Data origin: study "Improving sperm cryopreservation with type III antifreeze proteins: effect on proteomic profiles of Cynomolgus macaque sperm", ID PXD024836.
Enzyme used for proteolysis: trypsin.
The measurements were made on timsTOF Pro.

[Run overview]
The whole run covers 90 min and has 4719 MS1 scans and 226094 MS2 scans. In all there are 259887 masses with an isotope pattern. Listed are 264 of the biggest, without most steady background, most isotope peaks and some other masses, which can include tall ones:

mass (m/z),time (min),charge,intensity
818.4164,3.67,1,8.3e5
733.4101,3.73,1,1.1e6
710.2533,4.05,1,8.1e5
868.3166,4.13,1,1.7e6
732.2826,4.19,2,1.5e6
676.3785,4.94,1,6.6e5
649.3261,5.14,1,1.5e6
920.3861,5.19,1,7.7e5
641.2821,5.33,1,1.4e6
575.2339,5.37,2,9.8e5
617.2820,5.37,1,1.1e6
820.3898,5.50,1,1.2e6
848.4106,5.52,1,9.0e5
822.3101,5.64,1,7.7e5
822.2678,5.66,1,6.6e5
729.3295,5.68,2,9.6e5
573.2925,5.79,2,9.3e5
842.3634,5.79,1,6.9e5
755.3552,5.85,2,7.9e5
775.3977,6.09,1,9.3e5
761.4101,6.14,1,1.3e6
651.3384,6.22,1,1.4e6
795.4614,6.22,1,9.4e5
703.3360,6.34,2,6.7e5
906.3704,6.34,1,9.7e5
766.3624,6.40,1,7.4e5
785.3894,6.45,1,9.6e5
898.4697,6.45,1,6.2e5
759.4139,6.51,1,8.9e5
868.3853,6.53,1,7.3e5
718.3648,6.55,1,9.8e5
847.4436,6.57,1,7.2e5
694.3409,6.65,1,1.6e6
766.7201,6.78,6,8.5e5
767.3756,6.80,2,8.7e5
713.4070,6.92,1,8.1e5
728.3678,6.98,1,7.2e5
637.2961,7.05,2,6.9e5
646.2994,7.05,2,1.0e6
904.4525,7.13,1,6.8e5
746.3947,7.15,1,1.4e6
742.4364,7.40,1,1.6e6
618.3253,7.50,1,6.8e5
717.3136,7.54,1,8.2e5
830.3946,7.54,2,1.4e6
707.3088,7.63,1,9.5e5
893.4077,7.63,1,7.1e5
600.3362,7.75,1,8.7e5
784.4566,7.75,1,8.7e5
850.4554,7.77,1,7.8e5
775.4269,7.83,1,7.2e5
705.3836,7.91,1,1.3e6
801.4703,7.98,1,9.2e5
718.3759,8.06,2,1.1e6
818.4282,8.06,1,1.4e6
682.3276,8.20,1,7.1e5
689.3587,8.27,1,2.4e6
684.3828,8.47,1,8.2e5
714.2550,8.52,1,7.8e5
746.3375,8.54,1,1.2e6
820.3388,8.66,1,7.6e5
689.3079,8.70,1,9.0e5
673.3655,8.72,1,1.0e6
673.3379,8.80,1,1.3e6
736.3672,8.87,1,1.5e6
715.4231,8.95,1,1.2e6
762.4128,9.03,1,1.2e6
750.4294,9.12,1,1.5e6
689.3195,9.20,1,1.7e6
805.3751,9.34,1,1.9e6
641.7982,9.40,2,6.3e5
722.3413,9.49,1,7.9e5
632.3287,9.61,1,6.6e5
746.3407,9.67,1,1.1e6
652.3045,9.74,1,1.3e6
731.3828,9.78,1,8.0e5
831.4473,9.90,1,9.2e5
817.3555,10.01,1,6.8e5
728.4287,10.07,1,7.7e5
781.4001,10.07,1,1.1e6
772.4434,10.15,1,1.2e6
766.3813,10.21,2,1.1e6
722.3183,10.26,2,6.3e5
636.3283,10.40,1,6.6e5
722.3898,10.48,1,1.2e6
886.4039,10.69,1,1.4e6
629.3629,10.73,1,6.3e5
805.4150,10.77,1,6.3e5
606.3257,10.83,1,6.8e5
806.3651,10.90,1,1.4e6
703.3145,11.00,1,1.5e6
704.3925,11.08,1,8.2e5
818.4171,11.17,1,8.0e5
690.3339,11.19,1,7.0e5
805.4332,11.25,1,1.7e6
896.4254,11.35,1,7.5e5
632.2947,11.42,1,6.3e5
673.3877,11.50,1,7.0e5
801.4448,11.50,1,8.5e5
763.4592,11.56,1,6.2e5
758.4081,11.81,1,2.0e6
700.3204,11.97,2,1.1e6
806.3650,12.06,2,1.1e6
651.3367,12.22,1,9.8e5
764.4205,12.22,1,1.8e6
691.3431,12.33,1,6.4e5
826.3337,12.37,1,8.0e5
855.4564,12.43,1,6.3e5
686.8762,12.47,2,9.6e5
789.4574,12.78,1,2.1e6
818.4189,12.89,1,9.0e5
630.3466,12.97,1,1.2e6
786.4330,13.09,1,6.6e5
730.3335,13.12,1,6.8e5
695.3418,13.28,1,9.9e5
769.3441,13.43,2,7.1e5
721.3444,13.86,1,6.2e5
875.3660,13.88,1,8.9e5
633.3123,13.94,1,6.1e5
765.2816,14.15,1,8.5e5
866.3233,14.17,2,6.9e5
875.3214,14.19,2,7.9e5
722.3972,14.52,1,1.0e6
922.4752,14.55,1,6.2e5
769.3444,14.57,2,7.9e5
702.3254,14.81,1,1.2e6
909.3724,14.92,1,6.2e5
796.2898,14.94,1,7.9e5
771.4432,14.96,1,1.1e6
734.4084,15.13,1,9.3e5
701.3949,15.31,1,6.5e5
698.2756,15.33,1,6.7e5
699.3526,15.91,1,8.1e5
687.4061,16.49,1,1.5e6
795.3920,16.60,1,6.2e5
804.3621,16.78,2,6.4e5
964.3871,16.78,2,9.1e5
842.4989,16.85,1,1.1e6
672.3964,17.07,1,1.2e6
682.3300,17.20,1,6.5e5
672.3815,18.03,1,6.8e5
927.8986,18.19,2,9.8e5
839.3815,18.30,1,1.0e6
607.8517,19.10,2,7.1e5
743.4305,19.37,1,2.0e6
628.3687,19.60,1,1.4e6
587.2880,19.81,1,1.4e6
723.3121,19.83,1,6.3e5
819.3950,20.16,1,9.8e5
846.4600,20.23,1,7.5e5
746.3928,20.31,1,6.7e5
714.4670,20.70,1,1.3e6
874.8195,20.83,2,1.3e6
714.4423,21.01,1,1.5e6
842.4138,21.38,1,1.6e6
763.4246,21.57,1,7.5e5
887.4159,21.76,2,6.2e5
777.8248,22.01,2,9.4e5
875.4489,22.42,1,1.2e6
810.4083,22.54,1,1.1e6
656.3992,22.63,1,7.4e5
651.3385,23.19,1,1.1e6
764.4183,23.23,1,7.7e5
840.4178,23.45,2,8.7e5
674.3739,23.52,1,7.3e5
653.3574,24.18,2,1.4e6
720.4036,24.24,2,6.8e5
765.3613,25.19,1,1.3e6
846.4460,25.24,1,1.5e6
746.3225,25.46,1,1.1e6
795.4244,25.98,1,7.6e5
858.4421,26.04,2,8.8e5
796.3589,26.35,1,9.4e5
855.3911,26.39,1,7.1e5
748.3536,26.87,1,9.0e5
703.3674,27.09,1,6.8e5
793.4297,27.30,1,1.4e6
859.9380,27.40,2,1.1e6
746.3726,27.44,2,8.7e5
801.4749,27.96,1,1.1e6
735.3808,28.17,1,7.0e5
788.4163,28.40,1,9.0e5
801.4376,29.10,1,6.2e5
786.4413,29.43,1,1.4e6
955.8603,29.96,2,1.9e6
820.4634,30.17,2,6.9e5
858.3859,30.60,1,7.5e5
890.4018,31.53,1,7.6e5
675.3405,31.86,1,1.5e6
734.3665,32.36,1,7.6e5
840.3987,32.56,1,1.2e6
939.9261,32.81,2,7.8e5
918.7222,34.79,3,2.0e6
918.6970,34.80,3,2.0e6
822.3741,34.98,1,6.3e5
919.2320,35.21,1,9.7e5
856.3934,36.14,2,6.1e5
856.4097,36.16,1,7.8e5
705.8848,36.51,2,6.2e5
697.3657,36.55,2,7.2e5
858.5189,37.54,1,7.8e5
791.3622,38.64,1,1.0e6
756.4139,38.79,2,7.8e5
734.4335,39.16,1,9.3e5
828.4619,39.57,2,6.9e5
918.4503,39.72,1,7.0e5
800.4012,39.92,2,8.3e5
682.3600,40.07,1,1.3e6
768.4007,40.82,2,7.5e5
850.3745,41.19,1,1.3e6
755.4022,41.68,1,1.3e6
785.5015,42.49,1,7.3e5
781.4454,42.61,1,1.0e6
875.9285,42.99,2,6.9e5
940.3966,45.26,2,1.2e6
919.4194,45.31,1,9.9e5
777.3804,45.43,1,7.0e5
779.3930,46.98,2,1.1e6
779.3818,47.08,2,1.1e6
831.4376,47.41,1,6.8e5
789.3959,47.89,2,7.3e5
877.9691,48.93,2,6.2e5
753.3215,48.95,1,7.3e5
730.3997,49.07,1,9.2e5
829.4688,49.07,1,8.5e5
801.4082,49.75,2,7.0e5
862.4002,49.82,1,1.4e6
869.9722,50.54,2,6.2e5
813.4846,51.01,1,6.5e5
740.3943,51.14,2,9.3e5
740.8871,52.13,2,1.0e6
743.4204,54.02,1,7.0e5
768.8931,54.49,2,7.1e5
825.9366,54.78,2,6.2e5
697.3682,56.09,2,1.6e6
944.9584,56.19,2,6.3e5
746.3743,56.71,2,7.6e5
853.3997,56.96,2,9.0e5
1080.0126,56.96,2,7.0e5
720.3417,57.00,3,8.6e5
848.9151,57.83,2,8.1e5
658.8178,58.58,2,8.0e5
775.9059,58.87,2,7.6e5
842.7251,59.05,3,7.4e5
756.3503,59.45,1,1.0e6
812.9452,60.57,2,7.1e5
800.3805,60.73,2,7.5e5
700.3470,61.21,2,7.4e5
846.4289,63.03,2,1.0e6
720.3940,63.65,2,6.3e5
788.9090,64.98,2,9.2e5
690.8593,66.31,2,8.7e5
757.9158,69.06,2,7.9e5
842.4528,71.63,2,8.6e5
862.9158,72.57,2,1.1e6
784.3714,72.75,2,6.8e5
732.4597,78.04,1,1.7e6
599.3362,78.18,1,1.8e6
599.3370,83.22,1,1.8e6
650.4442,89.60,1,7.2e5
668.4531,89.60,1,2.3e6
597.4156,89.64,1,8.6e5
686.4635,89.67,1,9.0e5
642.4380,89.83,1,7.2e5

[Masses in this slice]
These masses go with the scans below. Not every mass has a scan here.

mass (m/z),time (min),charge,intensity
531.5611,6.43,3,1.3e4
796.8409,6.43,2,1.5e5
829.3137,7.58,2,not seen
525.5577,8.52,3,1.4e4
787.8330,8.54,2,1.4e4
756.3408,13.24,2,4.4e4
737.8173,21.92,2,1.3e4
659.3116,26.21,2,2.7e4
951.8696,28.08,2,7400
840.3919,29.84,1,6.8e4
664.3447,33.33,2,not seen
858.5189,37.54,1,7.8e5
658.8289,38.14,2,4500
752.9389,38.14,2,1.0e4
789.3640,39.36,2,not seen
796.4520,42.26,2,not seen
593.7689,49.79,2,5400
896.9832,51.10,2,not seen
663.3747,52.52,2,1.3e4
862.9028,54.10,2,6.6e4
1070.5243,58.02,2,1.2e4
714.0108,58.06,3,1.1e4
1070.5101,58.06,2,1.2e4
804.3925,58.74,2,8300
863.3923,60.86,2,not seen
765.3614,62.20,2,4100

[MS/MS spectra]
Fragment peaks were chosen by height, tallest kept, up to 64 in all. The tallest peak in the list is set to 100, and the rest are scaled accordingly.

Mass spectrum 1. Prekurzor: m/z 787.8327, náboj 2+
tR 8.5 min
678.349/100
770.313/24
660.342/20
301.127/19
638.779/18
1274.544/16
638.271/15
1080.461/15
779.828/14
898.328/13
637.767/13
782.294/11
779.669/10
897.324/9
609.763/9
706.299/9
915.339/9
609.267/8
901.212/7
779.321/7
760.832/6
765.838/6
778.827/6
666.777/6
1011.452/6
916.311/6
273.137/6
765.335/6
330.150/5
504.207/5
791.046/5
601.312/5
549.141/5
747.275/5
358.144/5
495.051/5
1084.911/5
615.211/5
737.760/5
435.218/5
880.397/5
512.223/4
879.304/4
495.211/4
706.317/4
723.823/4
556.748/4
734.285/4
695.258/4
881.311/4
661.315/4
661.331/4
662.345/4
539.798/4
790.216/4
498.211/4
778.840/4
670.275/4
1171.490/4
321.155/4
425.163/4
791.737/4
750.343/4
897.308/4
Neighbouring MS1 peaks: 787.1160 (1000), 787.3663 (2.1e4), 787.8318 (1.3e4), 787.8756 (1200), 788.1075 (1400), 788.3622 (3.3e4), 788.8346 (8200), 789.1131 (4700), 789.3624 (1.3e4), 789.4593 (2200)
Peaks accounted for: 273.137 a2 | 301.127 b2 | 321.155 y2-NH3 | 330.150 a3 | 358.144 b3 | 495.211 b4 | 609.267 y11^2+ | 609.763 y11^2+ isotope | 637.767 y12^2+ | 638.271 y12^2+ isotope | 660.342 y6-H2O | 661.331 y6-NH3 | 678.349 y6 | 695.258 b6 | 706.317 y13^2+ | 778.840 precursor-H2O^2+ | 779.321 precursor-NH3^2+ | 782.294 b7 | 879.304 b8-H2O | 880.397 y8 | 897.324 b8 | 1011.452 y9 | 1080.461 y10 | 1274.544 y12
Potential peptides:
1. YHGHS[Dehydrated]MSDPGVSYR	90%

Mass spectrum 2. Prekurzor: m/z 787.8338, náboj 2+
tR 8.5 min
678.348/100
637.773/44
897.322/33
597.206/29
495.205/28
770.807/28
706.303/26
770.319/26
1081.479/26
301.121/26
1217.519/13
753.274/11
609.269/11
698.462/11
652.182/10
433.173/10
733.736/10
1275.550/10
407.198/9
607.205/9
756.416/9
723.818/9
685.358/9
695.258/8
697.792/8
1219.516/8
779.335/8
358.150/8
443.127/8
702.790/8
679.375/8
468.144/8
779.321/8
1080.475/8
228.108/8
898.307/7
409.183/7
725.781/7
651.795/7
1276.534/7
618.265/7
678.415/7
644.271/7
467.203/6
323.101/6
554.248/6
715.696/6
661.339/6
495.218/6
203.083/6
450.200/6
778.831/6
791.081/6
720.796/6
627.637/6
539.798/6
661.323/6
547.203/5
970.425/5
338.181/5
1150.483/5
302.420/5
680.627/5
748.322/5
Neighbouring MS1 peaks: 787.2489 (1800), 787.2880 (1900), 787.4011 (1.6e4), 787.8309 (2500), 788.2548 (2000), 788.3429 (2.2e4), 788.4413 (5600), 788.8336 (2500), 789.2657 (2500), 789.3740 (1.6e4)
Peaks accounted for: 301.121 b2 | 338.181 y2 | 358.150 b3 | 407.198 y3-H2O | 495.205 b4 | 609.269 y11^2+ | 637.773 y12^2+ | 661.323 y6-NH3 | 678.348 y6 | 695.258 b6 | 697.792 y13-NH3^2+ | 706.303 y13^2+ | 778.831 precursor-H2O^2+ | 779.335 precursor-NH3^2+ | 897.322 b8 | 1080.475 y10 | 1150.483 b11 | 1217.519 y11 | 1219.516 b12-H2O
Potential peptides:
1. YHGHS[Dehydrated]MSDPGVSYR	40%
2. YHGHSMS[Dehydrated]DPGVSYR	25%
3. YHGHSMSD[Dehydrated]PGVSYR	20%
Positional isomers that this scan does not fully resolve.

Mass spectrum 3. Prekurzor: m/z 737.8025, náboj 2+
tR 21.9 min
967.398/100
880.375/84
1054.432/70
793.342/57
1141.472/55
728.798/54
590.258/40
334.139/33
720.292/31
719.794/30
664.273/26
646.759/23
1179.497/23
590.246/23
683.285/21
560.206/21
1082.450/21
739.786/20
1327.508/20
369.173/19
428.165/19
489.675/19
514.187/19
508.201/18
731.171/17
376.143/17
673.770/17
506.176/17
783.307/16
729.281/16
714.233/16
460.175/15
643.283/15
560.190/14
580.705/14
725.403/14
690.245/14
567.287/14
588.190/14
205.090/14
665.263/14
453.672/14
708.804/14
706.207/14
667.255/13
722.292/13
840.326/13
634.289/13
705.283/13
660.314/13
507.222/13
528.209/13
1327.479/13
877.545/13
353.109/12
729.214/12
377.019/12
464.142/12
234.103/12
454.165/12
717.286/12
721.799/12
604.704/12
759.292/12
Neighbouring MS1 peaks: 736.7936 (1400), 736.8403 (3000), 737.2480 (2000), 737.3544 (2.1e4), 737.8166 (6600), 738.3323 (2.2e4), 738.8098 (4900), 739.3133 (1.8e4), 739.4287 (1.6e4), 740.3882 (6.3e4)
Peaks accounted for: 334.139 b3 | 508.201 b5 | 664.273 y13^2+ | 728.798 precursor-H2O^2+ | 729.281 precursor-NH3^2+ | 793.342 y7 | 840.326 b9 | 880.375 y8 | 967.398 y9 | 1054.432 y10 | 1141.472 y11 | 1327.508 y13
Potential peptides:
1. FGESSSSGTEMNNK	99%

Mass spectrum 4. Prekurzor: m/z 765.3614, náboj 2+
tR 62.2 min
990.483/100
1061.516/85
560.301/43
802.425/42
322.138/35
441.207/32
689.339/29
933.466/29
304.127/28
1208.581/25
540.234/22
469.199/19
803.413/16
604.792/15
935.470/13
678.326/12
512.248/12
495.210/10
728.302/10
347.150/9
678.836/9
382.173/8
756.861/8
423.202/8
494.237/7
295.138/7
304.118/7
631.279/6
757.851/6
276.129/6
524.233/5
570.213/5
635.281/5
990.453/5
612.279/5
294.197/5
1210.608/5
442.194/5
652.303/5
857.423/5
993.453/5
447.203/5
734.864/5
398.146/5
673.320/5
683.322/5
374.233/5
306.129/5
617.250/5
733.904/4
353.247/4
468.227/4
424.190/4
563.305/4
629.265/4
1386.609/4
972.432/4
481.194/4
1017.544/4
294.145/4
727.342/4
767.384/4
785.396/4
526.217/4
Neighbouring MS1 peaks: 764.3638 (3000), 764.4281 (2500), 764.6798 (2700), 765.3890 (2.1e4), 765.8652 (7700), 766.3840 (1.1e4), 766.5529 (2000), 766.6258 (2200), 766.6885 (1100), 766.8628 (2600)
Peaks accounted for: 276.129 FAG internal | 294.145 a3 | 295.138 FF internal | 304.127 b3-H2O | 322.138 b3 | 374.233 y3 | 382.173 SFF internal | 441.207 a4 | 469.199 b4 | 512.248 a5 | 540.234 b5 | 560.301 y5 | 604.792 y11^2+ | 678.326 y12^2+ | 689.339 y6 | 728.302 b7 | 756.861 precursor-NH3^2+ | 785.396 y7-NH3 | 802.425 y7 | 933.466 y8 | 990.483 y9 | 1061.516 y10 | 1208.581 y11
Potential peptides:
1. SSFFAGMLEGELNK	99%

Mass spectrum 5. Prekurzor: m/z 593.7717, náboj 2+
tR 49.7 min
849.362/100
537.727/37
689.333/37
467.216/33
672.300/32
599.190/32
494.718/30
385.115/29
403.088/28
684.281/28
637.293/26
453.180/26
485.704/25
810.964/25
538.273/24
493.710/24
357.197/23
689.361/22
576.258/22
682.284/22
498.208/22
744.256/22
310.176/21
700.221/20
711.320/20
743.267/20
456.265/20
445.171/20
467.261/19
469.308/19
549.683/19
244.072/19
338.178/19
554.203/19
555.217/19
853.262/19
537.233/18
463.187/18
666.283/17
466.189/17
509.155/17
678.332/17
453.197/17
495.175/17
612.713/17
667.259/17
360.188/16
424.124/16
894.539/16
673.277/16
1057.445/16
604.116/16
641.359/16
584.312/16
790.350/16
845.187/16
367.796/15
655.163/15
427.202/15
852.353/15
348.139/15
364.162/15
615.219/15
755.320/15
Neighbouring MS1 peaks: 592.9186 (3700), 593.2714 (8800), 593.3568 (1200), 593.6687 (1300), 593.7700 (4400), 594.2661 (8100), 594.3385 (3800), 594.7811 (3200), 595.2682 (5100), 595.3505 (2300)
Peaks accounted for: 338.178 b3 | 463.187 b7-H2O^2+ | 493.710 y7^2+ | 498.208 b4 | 537.233 y8^2+ | 684.281 b5 | 689.333 y5 | 849.362 y6
Potential peptides:
1. LSHC[Carbamidomethyl]WMQPK	95%

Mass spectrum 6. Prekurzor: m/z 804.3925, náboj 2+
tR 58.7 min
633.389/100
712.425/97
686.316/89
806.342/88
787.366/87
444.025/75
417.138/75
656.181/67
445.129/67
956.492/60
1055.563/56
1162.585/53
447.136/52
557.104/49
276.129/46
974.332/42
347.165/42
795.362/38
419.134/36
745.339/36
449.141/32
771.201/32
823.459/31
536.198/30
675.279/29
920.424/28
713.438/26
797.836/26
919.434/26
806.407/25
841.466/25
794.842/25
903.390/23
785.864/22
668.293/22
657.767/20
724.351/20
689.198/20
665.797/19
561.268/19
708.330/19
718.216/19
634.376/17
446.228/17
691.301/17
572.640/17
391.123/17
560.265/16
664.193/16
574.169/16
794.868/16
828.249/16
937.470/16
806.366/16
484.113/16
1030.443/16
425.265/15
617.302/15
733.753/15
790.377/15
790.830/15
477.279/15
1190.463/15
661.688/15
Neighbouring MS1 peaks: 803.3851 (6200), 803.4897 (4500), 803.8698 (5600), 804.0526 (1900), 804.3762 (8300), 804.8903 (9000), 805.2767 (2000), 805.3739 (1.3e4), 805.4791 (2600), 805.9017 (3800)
Peaks accounted for: 276.129 b2 | 347.165 b3 | 446.228 b4 | 561.268 b5 | 686.316 y6 | 691.301 b6-NH3 | 708.330 b6 | 787.366 y7
Potential peptides:
1. FQAVDFITPGTQHF	80%

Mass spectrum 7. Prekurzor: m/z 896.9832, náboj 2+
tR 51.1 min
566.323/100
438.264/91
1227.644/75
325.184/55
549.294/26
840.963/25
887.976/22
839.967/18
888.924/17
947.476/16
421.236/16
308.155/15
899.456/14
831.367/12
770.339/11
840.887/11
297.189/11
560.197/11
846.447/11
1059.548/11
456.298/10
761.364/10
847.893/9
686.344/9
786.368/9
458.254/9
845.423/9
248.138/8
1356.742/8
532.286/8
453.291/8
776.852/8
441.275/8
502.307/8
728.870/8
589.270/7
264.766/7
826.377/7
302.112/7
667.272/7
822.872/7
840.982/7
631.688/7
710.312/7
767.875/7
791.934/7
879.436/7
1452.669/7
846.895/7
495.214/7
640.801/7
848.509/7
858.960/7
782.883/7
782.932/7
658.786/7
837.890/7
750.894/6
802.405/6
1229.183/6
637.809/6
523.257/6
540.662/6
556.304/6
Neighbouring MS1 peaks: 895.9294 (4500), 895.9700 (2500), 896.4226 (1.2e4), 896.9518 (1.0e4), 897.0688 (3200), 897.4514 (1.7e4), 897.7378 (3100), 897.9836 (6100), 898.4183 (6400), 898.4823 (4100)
Peaks accounted for: 297.189 a3 | 308.155 b3-NH3 | 325.184 b3 | 421.236 b4-NH3 | 438.264 b4 | 549.294 b5-NH3 | 556.304 y5-H2O | 566.323 b5 | 782.932 y15-NH3^2+ | 839.967 y16^2+ | 845.423 y8 | 887.976 precursor-H2O^2+ | 1059.548 y10 | 1227.644 y12
Potential peptides:
1. NPLLQPALTGDVEGLQK	90%

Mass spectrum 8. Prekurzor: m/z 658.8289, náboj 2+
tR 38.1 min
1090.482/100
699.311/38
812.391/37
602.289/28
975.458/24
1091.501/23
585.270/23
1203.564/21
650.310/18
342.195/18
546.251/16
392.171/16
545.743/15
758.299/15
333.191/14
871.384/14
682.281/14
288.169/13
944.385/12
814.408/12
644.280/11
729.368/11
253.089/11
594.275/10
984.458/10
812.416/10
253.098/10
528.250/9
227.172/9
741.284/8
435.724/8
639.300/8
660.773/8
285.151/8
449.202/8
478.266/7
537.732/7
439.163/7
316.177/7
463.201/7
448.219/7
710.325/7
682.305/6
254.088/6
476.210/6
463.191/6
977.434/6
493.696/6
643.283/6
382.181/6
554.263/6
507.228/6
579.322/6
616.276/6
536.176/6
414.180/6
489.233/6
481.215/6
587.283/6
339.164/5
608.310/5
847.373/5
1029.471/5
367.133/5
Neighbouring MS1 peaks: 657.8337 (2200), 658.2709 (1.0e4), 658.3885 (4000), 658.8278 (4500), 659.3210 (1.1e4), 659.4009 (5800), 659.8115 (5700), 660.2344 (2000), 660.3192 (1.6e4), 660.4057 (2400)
Peaks accounted for: 227.172 b2 | 333.191 y2 | 342.195 b3 | 367.133 NHD internal | 439.163 HDW internal | 448.219 y3 | 528.250 YLNH internal | 545.743 y8^2+ | 585.270 y4 | 602.289 y9^2+ | 650.310 precursor-NH3^2+ | 682.281 y5-NH3 | 699.311 y5 | 812.391 y6 | 975.458 y7 | 984.458 b8 | 1090.482 y8 | 1203.564 y9
Potential peptides:
1. LLDYLNHDWK	99%

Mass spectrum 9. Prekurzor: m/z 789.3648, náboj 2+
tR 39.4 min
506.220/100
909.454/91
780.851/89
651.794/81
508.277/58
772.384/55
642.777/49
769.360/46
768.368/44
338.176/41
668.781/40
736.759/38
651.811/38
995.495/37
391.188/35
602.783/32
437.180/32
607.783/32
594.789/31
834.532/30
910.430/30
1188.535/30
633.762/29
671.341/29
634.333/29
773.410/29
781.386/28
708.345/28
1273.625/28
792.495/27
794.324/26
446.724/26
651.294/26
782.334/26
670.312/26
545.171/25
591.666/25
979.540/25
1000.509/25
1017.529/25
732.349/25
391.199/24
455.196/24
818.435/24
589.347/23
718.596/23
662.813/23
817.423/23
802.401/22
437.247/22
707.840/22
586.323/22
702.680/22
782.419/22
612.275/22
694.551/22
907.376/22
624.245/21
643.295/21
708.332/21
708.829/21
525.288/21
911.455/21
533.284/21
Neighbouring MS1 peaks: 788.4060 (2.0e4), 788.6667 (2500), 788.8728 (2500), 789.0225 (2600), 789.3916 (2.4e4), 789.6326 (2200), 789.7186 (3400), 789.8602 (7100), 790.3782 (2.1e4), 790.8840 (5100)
Peaks accounted for: 338.176 y2 | 391.199 b3 | 437.247 y3 | 446.724 y7-NH3^2+ | 506.220 b4 | 508.277 y4 | 612.275 b10-NH3^2+ | 642.777 y10-NH3^2+ | 651.294 y10^2+ | 671.341 y5 | 707.840 y11^2+ | 708.345 y11^2+ isotope | 772.384 y6 | 780.851 precursor-NH3^2+ | 907.376 b7 | 909.454 y7
Potential peptides:
1. YLNDYHTYAVYR	99%

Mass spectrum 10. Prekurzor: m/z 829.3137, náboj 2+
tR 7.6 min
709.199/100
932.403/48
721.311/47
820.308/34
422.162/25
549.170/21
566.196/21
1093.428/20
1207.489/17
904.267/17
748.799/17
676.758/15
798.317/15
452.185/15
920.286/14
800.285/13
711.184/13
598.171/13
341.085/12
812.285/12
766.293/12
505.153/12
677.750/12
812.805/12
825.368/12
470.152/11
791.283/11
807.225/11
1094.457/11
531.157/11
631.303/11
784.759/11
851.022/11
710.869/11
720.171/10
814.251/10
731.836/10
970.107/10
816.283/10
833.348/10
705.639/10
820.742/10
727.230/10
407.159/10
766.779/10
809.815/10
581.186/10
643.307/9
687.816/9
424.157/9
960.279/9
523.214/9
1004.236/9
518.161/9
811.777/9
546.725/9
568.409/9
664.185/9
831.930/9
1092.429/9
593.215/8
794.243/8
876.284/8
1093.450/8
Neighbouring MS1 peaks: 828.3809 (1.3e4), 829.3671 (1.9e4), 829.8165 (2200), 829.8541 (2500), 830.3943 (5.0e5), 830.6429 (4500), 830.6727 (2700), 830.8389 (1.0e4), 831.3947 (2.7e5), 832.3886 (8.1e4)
Peaks accounted for: 422.162 y3 | 424.157 a3 | 523.214 y4 | 546.725 y9^2+ | 549.170 b4-NH3 | 566.196 b4 | 598.171 C[Carbamidomethyl]YNC[Carbamidomethyl] internal | 676.758 y11-NH3^2+ | 709.199 b5-NH3 | 721.311 y6 | 820.308 precursor-H2O^2+ | 920.286 b7-NH3 | 932.403 y8 | 1092.429 y9
Potential peptides:
1. QC[Carbamidomethyl]YNC[Carbamidomethyl]PNPTTDC[Carbamidomethyl]K	80%

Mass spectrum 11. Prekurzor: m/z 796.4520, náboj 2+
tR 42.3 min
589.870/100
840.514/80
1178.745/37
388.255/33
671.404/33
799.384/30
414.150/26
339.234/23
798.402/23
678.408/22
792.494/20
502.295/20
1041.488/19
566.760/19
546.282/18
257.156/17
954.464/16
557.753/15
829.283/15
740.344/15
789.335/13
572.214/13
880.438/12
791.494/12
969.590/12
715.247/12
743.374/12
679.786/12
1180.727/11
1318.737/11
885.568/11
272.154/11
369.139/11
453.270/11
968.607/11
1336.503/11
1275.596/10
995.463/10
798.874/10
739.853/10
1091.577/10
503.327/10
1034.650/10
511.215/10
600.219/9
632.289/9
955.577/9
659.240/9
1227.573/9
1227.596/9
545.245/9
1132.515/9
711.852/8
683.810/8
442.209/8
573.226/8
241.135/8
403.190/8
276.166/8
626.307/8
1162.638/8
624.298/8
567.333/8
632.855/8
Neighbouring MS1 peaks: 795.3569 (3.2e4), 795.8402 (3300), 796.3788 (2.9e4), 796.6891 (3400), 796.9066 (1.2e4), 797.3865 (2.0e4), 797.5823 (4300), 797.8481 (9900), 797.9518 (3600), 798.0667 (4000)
Peaks accounted for: 257.156 y2-H2O | 339.234 PLK internal | 388.255 y3 | 453.270 PEII internal | 502.295 YPLK internal | 511.215 b4 | 546.282 b9^2+ | 589.870 y10^2+ | 624.298 b5 | 671.404 y11^2+ | 678.408 PLKPEI internal | 840.514 y7 | 968.607 y8 | 1091.577 b9 | 1178.745 y10
Potential peptides:
1. SYYPLKPEIILQK	99%

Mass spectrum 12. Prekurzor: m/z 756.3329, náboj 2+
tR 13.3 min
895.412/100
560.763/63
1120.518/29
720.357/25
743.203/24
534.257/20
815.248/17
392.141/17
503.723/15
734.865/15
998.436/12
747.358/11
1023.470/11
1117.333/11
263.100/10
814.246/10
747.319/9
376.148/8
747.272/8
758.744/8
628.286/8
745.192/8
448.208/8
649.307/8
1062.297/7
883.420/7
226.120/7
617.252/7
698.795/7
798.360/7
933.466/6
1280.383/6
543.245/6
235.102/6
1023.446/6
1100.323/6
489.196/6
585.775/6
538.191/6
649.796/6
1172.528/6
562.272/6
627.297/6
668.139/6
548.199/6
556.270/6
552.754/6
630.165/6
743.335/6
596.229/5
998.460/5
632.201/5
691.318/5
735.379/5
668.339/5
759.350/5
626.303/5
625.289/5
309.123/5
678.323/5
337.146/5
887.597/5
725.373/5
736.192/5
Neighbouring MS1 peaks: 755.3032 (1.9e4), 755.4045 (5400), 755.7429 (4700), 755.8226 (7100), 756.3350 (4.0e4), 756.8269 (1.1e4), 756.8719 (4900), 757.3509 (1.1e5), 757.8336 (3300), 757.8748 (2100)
Peaks accounted for: 235.102 a2 | 263.100 b2 | 392.141 b3 | 448.208 y8^2+ | 489.196 b4 | 503.723 y9-NH3^2+ | 560.763 y10^2+ | 617.252 b5 | 625.289 y11^2+ | 627.297 y5 | 747.319 precursor-H2O^2+ | 798.360 y7 | 895.412 y8 | 1023.470 y9 | 1120.518 y10
Potential peptides:
1. DFEPQPGNMSHPR	99%

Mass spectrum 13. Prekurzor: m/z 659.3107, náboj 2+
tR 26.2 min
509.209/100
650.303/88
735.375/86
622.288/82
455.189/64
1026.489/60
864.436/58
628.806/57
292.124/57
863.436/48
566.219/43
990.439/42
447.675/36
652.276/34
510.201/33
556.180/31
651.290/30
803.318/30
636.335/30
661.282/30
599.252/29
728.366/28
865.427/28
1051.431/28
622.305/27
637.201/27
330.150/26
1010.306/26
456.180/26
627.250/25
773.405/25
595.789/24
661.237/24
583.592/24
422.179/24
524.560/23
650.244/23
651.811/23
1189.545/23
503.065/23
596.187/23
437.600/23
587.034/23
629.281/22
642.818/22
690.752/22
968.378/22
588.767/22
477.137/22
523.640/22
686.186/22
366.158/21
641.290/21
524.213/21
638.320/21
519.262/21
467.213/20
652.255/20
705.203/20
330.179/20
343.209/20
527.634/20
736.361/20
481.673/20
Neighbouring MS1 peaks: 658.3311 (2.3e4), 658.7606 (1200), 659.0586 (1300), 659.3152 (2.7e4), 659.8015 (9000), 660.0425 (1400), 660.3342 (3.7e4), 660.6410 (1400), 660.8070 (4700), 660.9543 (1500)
Peaks accounted for: 292.124 b2 | 422.179 y3 | 455.189 b3 | 509.209 y4 | 566.219 b4-NH3 | 622.305 y5 | 650.303 precursor-H2O^2+ | 735.375 y6 | 863.436 y7 | 1026.489 y8 | 1189.545 y9
Potential peptides:
1. QYYQILSSC[Carbamidomethyl]R	99%

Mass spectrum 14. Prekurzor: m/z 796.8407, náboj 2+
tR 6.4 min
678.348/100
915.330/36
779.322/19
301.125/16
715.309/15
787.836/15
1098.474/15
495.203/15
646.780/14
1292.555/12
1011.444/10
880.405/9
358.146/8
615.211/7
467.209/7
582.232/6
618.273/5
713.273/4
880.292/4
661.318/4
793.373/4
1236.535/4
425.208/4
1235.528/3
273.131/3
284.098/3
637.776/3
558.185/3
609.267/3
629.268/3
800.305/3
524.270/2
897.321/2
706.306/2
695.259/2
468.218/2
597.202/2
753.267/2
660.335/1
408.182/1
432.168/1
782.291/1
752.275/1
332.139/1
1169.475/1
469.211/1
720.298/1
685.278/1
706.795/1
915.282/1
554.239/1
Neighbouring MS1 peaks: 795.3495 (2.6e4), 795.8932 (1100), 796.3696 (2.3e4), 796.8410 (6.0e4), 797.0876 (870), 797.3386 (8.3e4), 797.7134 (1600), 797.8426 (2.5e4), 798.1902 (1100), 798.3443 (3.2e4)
Against scan 1, the neutral mass is about 18.02 Da heavier. Shared peaks include scan 1's b2, b3, b4, y6, y8 and y9. Moved by the same mass, divided by the ion's charge: scan 1's b6 to 713.273, b7 to 800.305, b8 to 915.330, y10 to 1098.474, y11^2+ to 618.273.
Peaks accounted for: 273.131 a2 | 301.125 b2 | 358.146 b3 | 408.182 y3-NH3 | 425.208 y3 | 467.209 a4 | 495.203 b4 | 524.270 y4 | 554.239 a5 | 582.232 b5 | 609.267 y11-H2O^2+ | 618.273 y11^2+ | 637.776 y12-H2O^2+ | 646.780 y12^2+ | 660.335 y6-H2O | 661.318 y6-NH3 | 678.348 y6 | 685.278 a6 | 695.259 b6-H2O | 706.306 y13-H2O^2+ | 706.795 y13-NH3^2+ | 713.273 b6 | 715.309 y13^2+ | 782.291 b7-H2O | 787.836 precursor-H2O^2+ | 793.373 y7 | 800.305 b7 | 880.405 y8 | 897.321 b8-H2O | 915.330 b8 | 1011.444 y9 | 1098.474 y10 | 1235.528 y11 | 1236.535 y11 isotope | 1292.555 y12
Potential peptides:
1. YHGHSMSDPGVSYR	99%

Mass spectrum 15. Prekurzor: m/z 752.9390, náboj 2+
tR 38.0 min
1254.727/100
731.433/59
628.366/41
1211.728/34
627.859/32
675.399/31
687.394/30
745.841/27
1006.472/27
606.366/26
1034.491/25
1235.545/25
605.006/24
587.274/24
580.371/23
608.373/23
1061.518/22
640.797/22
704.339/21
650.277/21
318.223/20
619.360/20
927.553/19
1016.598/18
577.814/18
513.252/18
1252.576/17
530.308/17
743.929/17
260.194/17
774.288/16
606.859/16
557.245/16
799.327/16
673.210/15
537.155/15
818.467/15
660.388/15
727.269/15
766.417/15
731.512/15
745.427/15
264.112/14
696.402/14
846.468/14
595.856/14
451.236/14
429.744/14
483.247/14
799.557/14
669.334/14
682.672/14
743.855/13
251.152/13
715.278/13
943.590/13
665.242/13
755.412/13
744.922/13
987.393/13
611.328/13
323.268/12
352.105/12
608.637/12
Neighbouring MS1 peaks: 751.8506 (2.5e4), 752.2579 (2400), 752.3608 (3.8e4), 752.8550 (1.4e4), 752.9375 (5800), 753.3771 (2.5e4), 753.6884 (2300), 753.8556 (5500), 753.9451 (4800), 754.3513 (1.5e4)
Peaks accounted for: 251.152 b2 | 260.194 y2 | 619.360 y11-NH3^2+ | 627.859 y11^2+ | 628.366 y11^2+ isotope | 687.394 y12-H2O^2+ | 696.402 y12^2+ | 743.929 precursor-H2O^2+ | 846.468 b7 | 943.590 y8 | 1254.727 y11
Potential peptides:
1. IHPVDK[Carbamyl]LTIQGLK	30%
2. IHPVDKLTIQGLK[Carbamyl]	5%
Positional isomers that this scan does not fully resolve.

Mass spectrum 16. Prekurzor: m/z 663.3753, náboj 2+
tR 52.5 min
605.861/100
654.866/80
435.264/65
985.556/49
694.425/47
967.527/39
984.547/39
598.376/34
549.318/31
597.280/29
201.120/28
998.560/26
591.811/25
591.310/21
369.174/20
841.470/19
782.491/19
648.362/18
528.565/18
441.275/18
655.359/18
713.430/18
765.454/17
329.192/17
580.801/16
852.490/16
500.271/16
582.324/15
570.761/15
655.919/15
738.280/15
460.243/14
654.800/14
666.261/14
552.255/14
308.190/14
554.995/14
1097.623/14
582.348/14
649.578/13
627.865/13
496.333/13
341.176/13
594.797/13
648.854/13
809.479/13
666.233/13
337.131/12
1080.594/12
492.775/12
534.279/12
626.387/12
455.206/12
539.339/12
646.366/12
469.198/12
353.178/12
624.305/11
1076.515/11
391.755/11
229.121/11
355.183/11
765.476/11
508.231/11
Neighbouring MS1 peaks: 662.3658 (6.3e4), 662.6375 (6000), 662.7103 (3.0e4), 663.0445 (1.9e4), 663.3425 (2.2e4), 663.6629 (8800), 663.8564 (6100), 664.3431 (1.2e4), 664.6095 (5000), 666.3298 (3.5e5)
Peaks accounted for: 201.120 a2 | 229.121 b2 | 329.192 y3 | 391.755 y7^2+ | 435.264 y8^2+ | 492.775 y9^2+ | 549.318 y10^2+ | 597.280 b6-H2O | 598.376 y5 | 605.861 y11^2+ | 654.866 precursor-NH3^2+ | 694.425 y6-NH3 | 765.476 y7-NH3 | 782.491 y7 | 841.470 b8 | 852.490 y8-NH3 | 967.527 y9-NH3 | 984.547 y9 | 1080.594 y10-NH3 | 1097.623 y10
Potential peptides:
1. DILDSALLRPGR	99%

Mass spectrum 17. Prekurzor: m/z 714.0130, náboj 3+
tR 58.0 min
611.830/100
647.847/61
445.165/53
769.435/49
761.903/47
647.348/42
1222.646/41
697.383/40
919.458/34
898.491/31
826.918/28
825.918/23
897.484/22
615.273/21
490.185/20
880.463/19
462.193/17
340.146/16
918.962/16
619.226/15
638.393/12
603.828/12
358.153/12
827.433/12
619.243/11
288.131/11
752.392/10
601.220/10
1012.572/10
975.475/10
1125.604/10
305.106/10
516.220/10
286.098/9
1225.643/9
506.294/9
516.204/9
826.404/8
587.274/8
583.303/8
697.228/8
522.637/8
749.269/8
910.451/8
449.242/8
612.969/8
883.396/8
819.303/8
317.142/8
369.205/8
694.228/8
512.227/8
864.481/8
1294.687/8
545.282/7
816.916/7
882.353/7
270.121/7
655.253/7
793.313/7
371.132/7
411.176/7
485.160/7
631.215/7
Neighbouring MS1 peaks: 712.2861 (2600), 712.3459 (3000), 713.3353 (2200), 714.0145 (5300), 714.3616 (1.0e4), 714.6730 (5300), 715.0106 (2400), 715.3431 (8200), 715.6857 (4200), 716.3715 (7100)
Peaks accounted for: 286.098 b3-H2O | 445.165 EWE internal | 449.242 y7^2+ | 462.193 a4 | 490.185 b4 | 601.220 b5-H2O | 611.830 y10^2+ | 619.243 b5 | 638.393 y5 | 647.348 y11^2+ | 647.847 y11^2+ isotope | 752.392 y13-H2O^2+ | 769.435 y6 | 816.916 y14-H2O^2+ | 825.918 y14^2+ | 880.463 y7-NH3 | 897.484 y7 | 910.451 y15-NH3^2+ | 918.962 y15^2+ | 919.458 y15^2+ isotope | 1125.604 y9 | 1222.646 y10
Potential peptides:
1. SSEWEEVAPDIQMQLLHK	99%

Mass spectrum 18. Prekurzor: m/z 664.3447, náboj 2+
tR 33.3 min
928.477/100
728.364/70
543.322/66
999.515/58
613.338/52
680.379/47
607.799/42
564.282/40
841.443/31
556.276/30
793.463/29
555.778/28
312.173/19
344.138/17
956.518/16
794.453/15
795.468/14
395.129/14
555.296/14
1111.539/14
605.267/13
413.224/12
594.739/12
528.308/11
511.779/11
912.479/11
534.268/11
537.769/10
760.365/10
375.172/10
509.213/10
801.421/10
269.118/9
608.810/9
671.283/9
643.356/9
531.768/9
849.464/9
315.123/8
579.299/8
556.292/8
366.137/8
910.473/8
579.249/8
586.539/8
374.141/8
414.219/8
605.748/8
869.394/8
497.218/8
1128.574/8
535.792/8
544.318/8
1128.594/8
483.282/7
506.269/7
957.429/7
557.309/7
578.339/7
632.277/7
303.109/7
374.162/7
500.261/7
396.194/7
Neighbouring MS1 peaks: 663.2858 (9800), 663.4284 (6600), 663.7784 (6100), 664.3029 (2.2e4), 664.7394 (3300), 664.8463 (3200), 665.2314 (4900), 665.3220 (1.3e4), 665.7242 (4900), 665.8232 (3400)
Peaks accounted for: 312.173 y2 | 374.162 SQAS internal | 396.194 y3-NH3 | 413.224 y3 | 500.261 y9^2+ | 555.778 y10-NH3^2+ | 556.276 y10-NH3^2+ isotope | 564.282 y10^2+ | 607.799 y11^2+ | 613.338 y5 | 728.364 y6 | 841.443 y7 | 910.473 y8-H2O | 928.477 y8 | 999.515 y9
Potential peptides:
1. LSQASLDSITHR	99%

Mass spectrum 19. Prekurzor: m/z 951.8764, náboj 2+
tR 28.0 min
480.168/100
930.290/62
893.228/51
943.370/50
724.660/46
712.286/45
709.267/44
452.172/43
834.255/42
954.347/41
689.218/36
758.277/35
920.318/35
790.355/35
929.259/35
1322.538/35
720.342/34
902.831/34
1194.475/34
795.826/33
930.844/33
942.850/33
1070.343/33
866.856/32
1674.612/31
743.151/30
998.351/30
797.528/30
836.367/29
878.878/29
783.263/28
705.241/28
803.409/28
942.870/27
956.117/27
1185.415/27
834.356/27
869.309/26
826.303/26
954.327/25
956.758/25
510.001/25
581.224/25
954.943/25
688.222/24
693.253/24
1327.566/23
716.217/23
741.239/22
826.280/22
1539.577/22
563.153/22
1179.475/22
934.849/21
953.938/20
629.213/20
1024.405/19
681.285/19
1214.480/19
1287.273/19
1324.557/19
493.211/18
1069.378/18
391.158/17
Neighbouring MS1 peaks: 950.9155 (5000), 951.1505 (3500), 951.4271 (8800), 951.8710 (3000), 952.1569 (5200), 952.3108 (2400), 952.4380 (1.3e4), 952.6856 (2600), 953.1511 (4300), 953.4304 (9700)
Peaks accounted for: 452.172 a5 | 480.168 b5 | 581.224 b6 | 709.267 b7 | 712.286 y12^2+ | 834.356 y7 | 869.309 b8 | 942.870 precursor-H2O^2+ | 943.370 precursor-NH3^2+ | 998.351 b9 | 1069.378 b10 | 1194.475 y10 | 1322.538 y11 | 1539.577 b14
Potential peptides:
1. GDSGYTQC[Carbamidomethyl]EADNLQC[Carbamidomethyl]GK	60%

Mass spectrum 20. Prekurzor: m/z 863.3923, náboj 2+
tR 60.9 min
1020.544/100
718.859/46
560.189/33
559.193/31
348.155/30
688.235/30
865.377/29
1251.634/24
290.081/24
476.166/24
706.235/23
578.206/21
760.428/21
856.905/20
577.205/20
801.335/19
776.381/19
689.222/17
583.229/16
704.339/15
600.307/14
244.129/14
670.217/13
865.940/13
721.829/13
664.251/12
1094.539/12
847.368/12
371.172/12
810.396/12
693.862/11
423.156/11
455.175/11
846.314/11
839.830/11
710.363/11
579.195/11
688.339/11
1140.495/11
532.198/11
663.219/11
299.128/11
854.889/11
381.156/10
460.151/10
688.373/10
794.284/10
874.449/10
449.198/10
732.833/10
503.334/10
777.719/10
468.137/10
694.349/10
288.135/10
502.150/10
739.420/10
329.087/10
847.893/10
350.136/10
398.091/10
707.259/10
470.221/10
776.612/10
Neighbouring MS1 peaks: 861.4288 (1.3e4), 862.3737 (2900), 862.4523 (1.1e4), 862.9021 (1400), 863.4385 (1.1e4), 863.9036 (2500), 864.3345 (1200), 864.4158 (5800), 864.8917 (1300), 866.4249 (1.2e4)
Peaks accounted for: 290.081 b2 | 476.166 b3 | 559.193 b4-H2O | 560.189 b4-NH3 | 577.205 b4 | 688.235 b5-H2O | 689.222 b5-NH3 | 704.339 PYC[Carbamidomethyl]VIA internal | 706.235 b5 | 710.363 y12-NH3^2+ | 718.859 y12^2+ | 760.428 y7 | 854.889 precursor-NH3^2+ | 1020.544 y9
Potential peptides:
1. C[Carbamidomethyl]Q[Deamidated]WTEPYC[Carbamidomethyl]VIAAVK	65%

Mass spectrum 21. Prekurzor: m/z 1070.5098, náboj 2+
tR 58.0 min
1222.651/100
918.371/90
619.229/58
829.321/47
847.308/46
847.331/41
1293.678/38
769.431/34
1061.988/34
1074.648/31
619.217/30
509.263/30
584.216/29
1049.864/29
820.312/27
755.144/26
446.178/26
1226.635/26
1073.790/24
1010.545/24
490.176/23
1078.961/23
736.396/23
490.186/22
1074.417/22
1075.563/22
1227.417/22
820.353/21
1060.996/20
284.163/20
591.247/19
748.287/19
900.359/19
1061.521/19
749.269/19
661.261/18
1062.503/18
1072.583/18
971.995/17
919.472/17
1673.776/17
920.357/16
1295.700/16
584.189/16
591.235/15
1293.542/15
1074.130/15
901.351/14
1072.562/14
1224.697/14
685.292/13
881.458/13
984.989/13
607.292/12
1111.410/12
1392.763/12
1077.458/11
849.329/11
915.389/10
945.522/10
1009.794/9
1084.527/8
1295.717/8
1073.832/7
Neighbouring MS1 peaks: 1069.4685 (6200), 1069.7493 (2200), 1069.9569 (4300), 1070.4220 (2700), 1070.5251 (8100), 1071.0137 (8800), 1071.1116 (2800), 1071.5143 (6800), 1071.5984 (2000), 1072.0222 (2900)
Same neutral mass as scan 17, at another charge and at about the same time. The peaks in common include that scan's b4, b5, y6 and y10.
Peaks accounted for: 490.186 b4 | 591.235 a5 | 619.229 b5 | 748.287 b6 | 769.431 y6 | 829.321 b7-H2O | 847.331 b7 | 900.359 b8-H2O | 918.371 b8 | 1061.521 precursor-H2O^2+ | 1061.988 precursor-NH3^2+ | 1222.651 y10 | 1293.678 y11 | 1392.763 y12
Potential peptides:
1. SSEWEEVAPDIQMQLLHK	90%

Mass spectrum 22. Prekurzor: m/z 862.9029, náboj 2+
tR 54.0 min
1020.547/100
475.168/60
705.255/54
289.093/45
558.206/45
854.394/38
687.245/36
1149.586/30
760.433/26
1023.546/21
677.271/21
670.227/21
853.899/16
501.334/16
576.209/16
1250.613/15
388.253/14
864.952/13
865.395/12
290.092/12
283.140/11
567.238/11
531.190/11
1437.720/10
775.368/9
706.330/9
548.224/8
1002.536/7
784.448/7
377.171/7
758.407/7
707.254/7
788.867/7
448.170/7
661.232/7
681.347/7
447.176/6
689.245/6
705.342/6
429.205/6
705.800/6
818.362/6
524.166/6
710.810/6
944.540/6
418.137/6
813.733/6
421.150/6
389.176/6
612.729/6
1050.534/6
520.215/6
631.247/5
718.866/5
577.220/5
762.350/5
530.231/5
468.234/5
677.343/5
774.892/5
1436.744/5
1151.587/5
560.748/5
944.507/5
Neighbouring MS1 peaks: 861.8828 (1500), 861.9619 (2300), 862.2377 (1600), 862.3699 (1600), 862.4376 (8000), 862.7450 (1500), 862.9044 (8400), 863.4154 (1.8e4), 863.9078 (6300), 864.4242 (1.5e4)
Peaks accounted for: 289.093 b2 | 388.253 y4 | 421.150 PYC[Carbamidomethyl] internal | 447.176 a3 | 475.168 b3 | 501.334 y5 | 520.215 PYC[Carbamidomethyl]V internal | 558.206 b4-H2O | 687.245 b5-H2O | 705.255 b5 | 718.866 y12^2+ | 760.433 y7 | 853.899 precursor-H2O^2+ | 854.394 precursor-NH3^2+ | 1020.547 y9 | 1149.586 y10
Potential peptides:
1. C[Carbamidomethyl]QWTEPYC[Carbamidomethyl]VIAAVK	99%

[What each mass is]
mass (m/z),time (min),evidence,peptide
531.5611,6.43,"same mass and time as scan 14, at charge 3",YHGHSMSDPGVSYR
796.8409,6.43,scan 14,YHGHSMSDPGVSYR
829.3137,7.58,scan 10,QC[Carbamidomethyl]YNC[Carbamidomethyl]PNPTTDC[Carbamidomethyl]K (uncertain)
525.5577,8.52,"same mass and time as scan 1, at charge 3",YHGHS[Dehydrated]MSDPGVSYR
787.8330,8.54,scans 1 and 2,YHGHS[Dehydrated]MSDPGVSYR
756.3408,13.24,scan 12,DFEPQPGNMSHPR
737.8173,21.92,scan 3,FGESSSSGTEMNNK
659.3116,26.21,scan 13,QYYQILSSC[Carbamidomethyl]R
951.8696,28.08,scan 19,GDSGYTQC[Carbamidomethyl]EADNLQC[Carbamidomethyl]GK (uncertain)
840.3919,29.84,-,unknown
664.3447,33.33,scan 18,LSQASLDSITHR
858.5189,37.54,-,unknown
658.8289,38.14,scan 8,LLDYLNHDWK
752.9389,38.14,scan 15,IHPVDK[Carbamyl]LTIQGLK (only a guess)
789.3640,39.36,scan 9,YLNDYHTYAVYR
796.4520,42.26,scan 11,SYYPLKPEIILQK
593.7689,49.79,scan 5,LSHC[Carbamidomethyl]WMQPK
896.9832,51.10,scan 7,NPLLQPALTGDVEGLQK
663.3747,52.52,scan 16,DILDSALLRPGR
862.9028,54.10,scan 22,C[Carbamidomethyl]QWTEPYC[Carbamidomethyl]VIAAVK
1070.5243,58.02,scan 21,SSEWEEVAPDIQMQLLHK
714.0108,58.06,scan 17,SSEWEEVAPDIQMQLLHK
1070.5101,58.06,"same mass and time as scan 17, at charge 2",SSEWEEVAPDIQMQLLHK
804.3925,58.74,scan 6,FQAVDFITPGTQHF (uncertain)
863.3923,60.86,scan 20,C[Carbamidomethyl]Q[Deamidated]WTEPYC[Carbamidomethyl]VIAAVK (uncertain)
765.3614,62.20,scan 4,SSFFAGMLEGELNK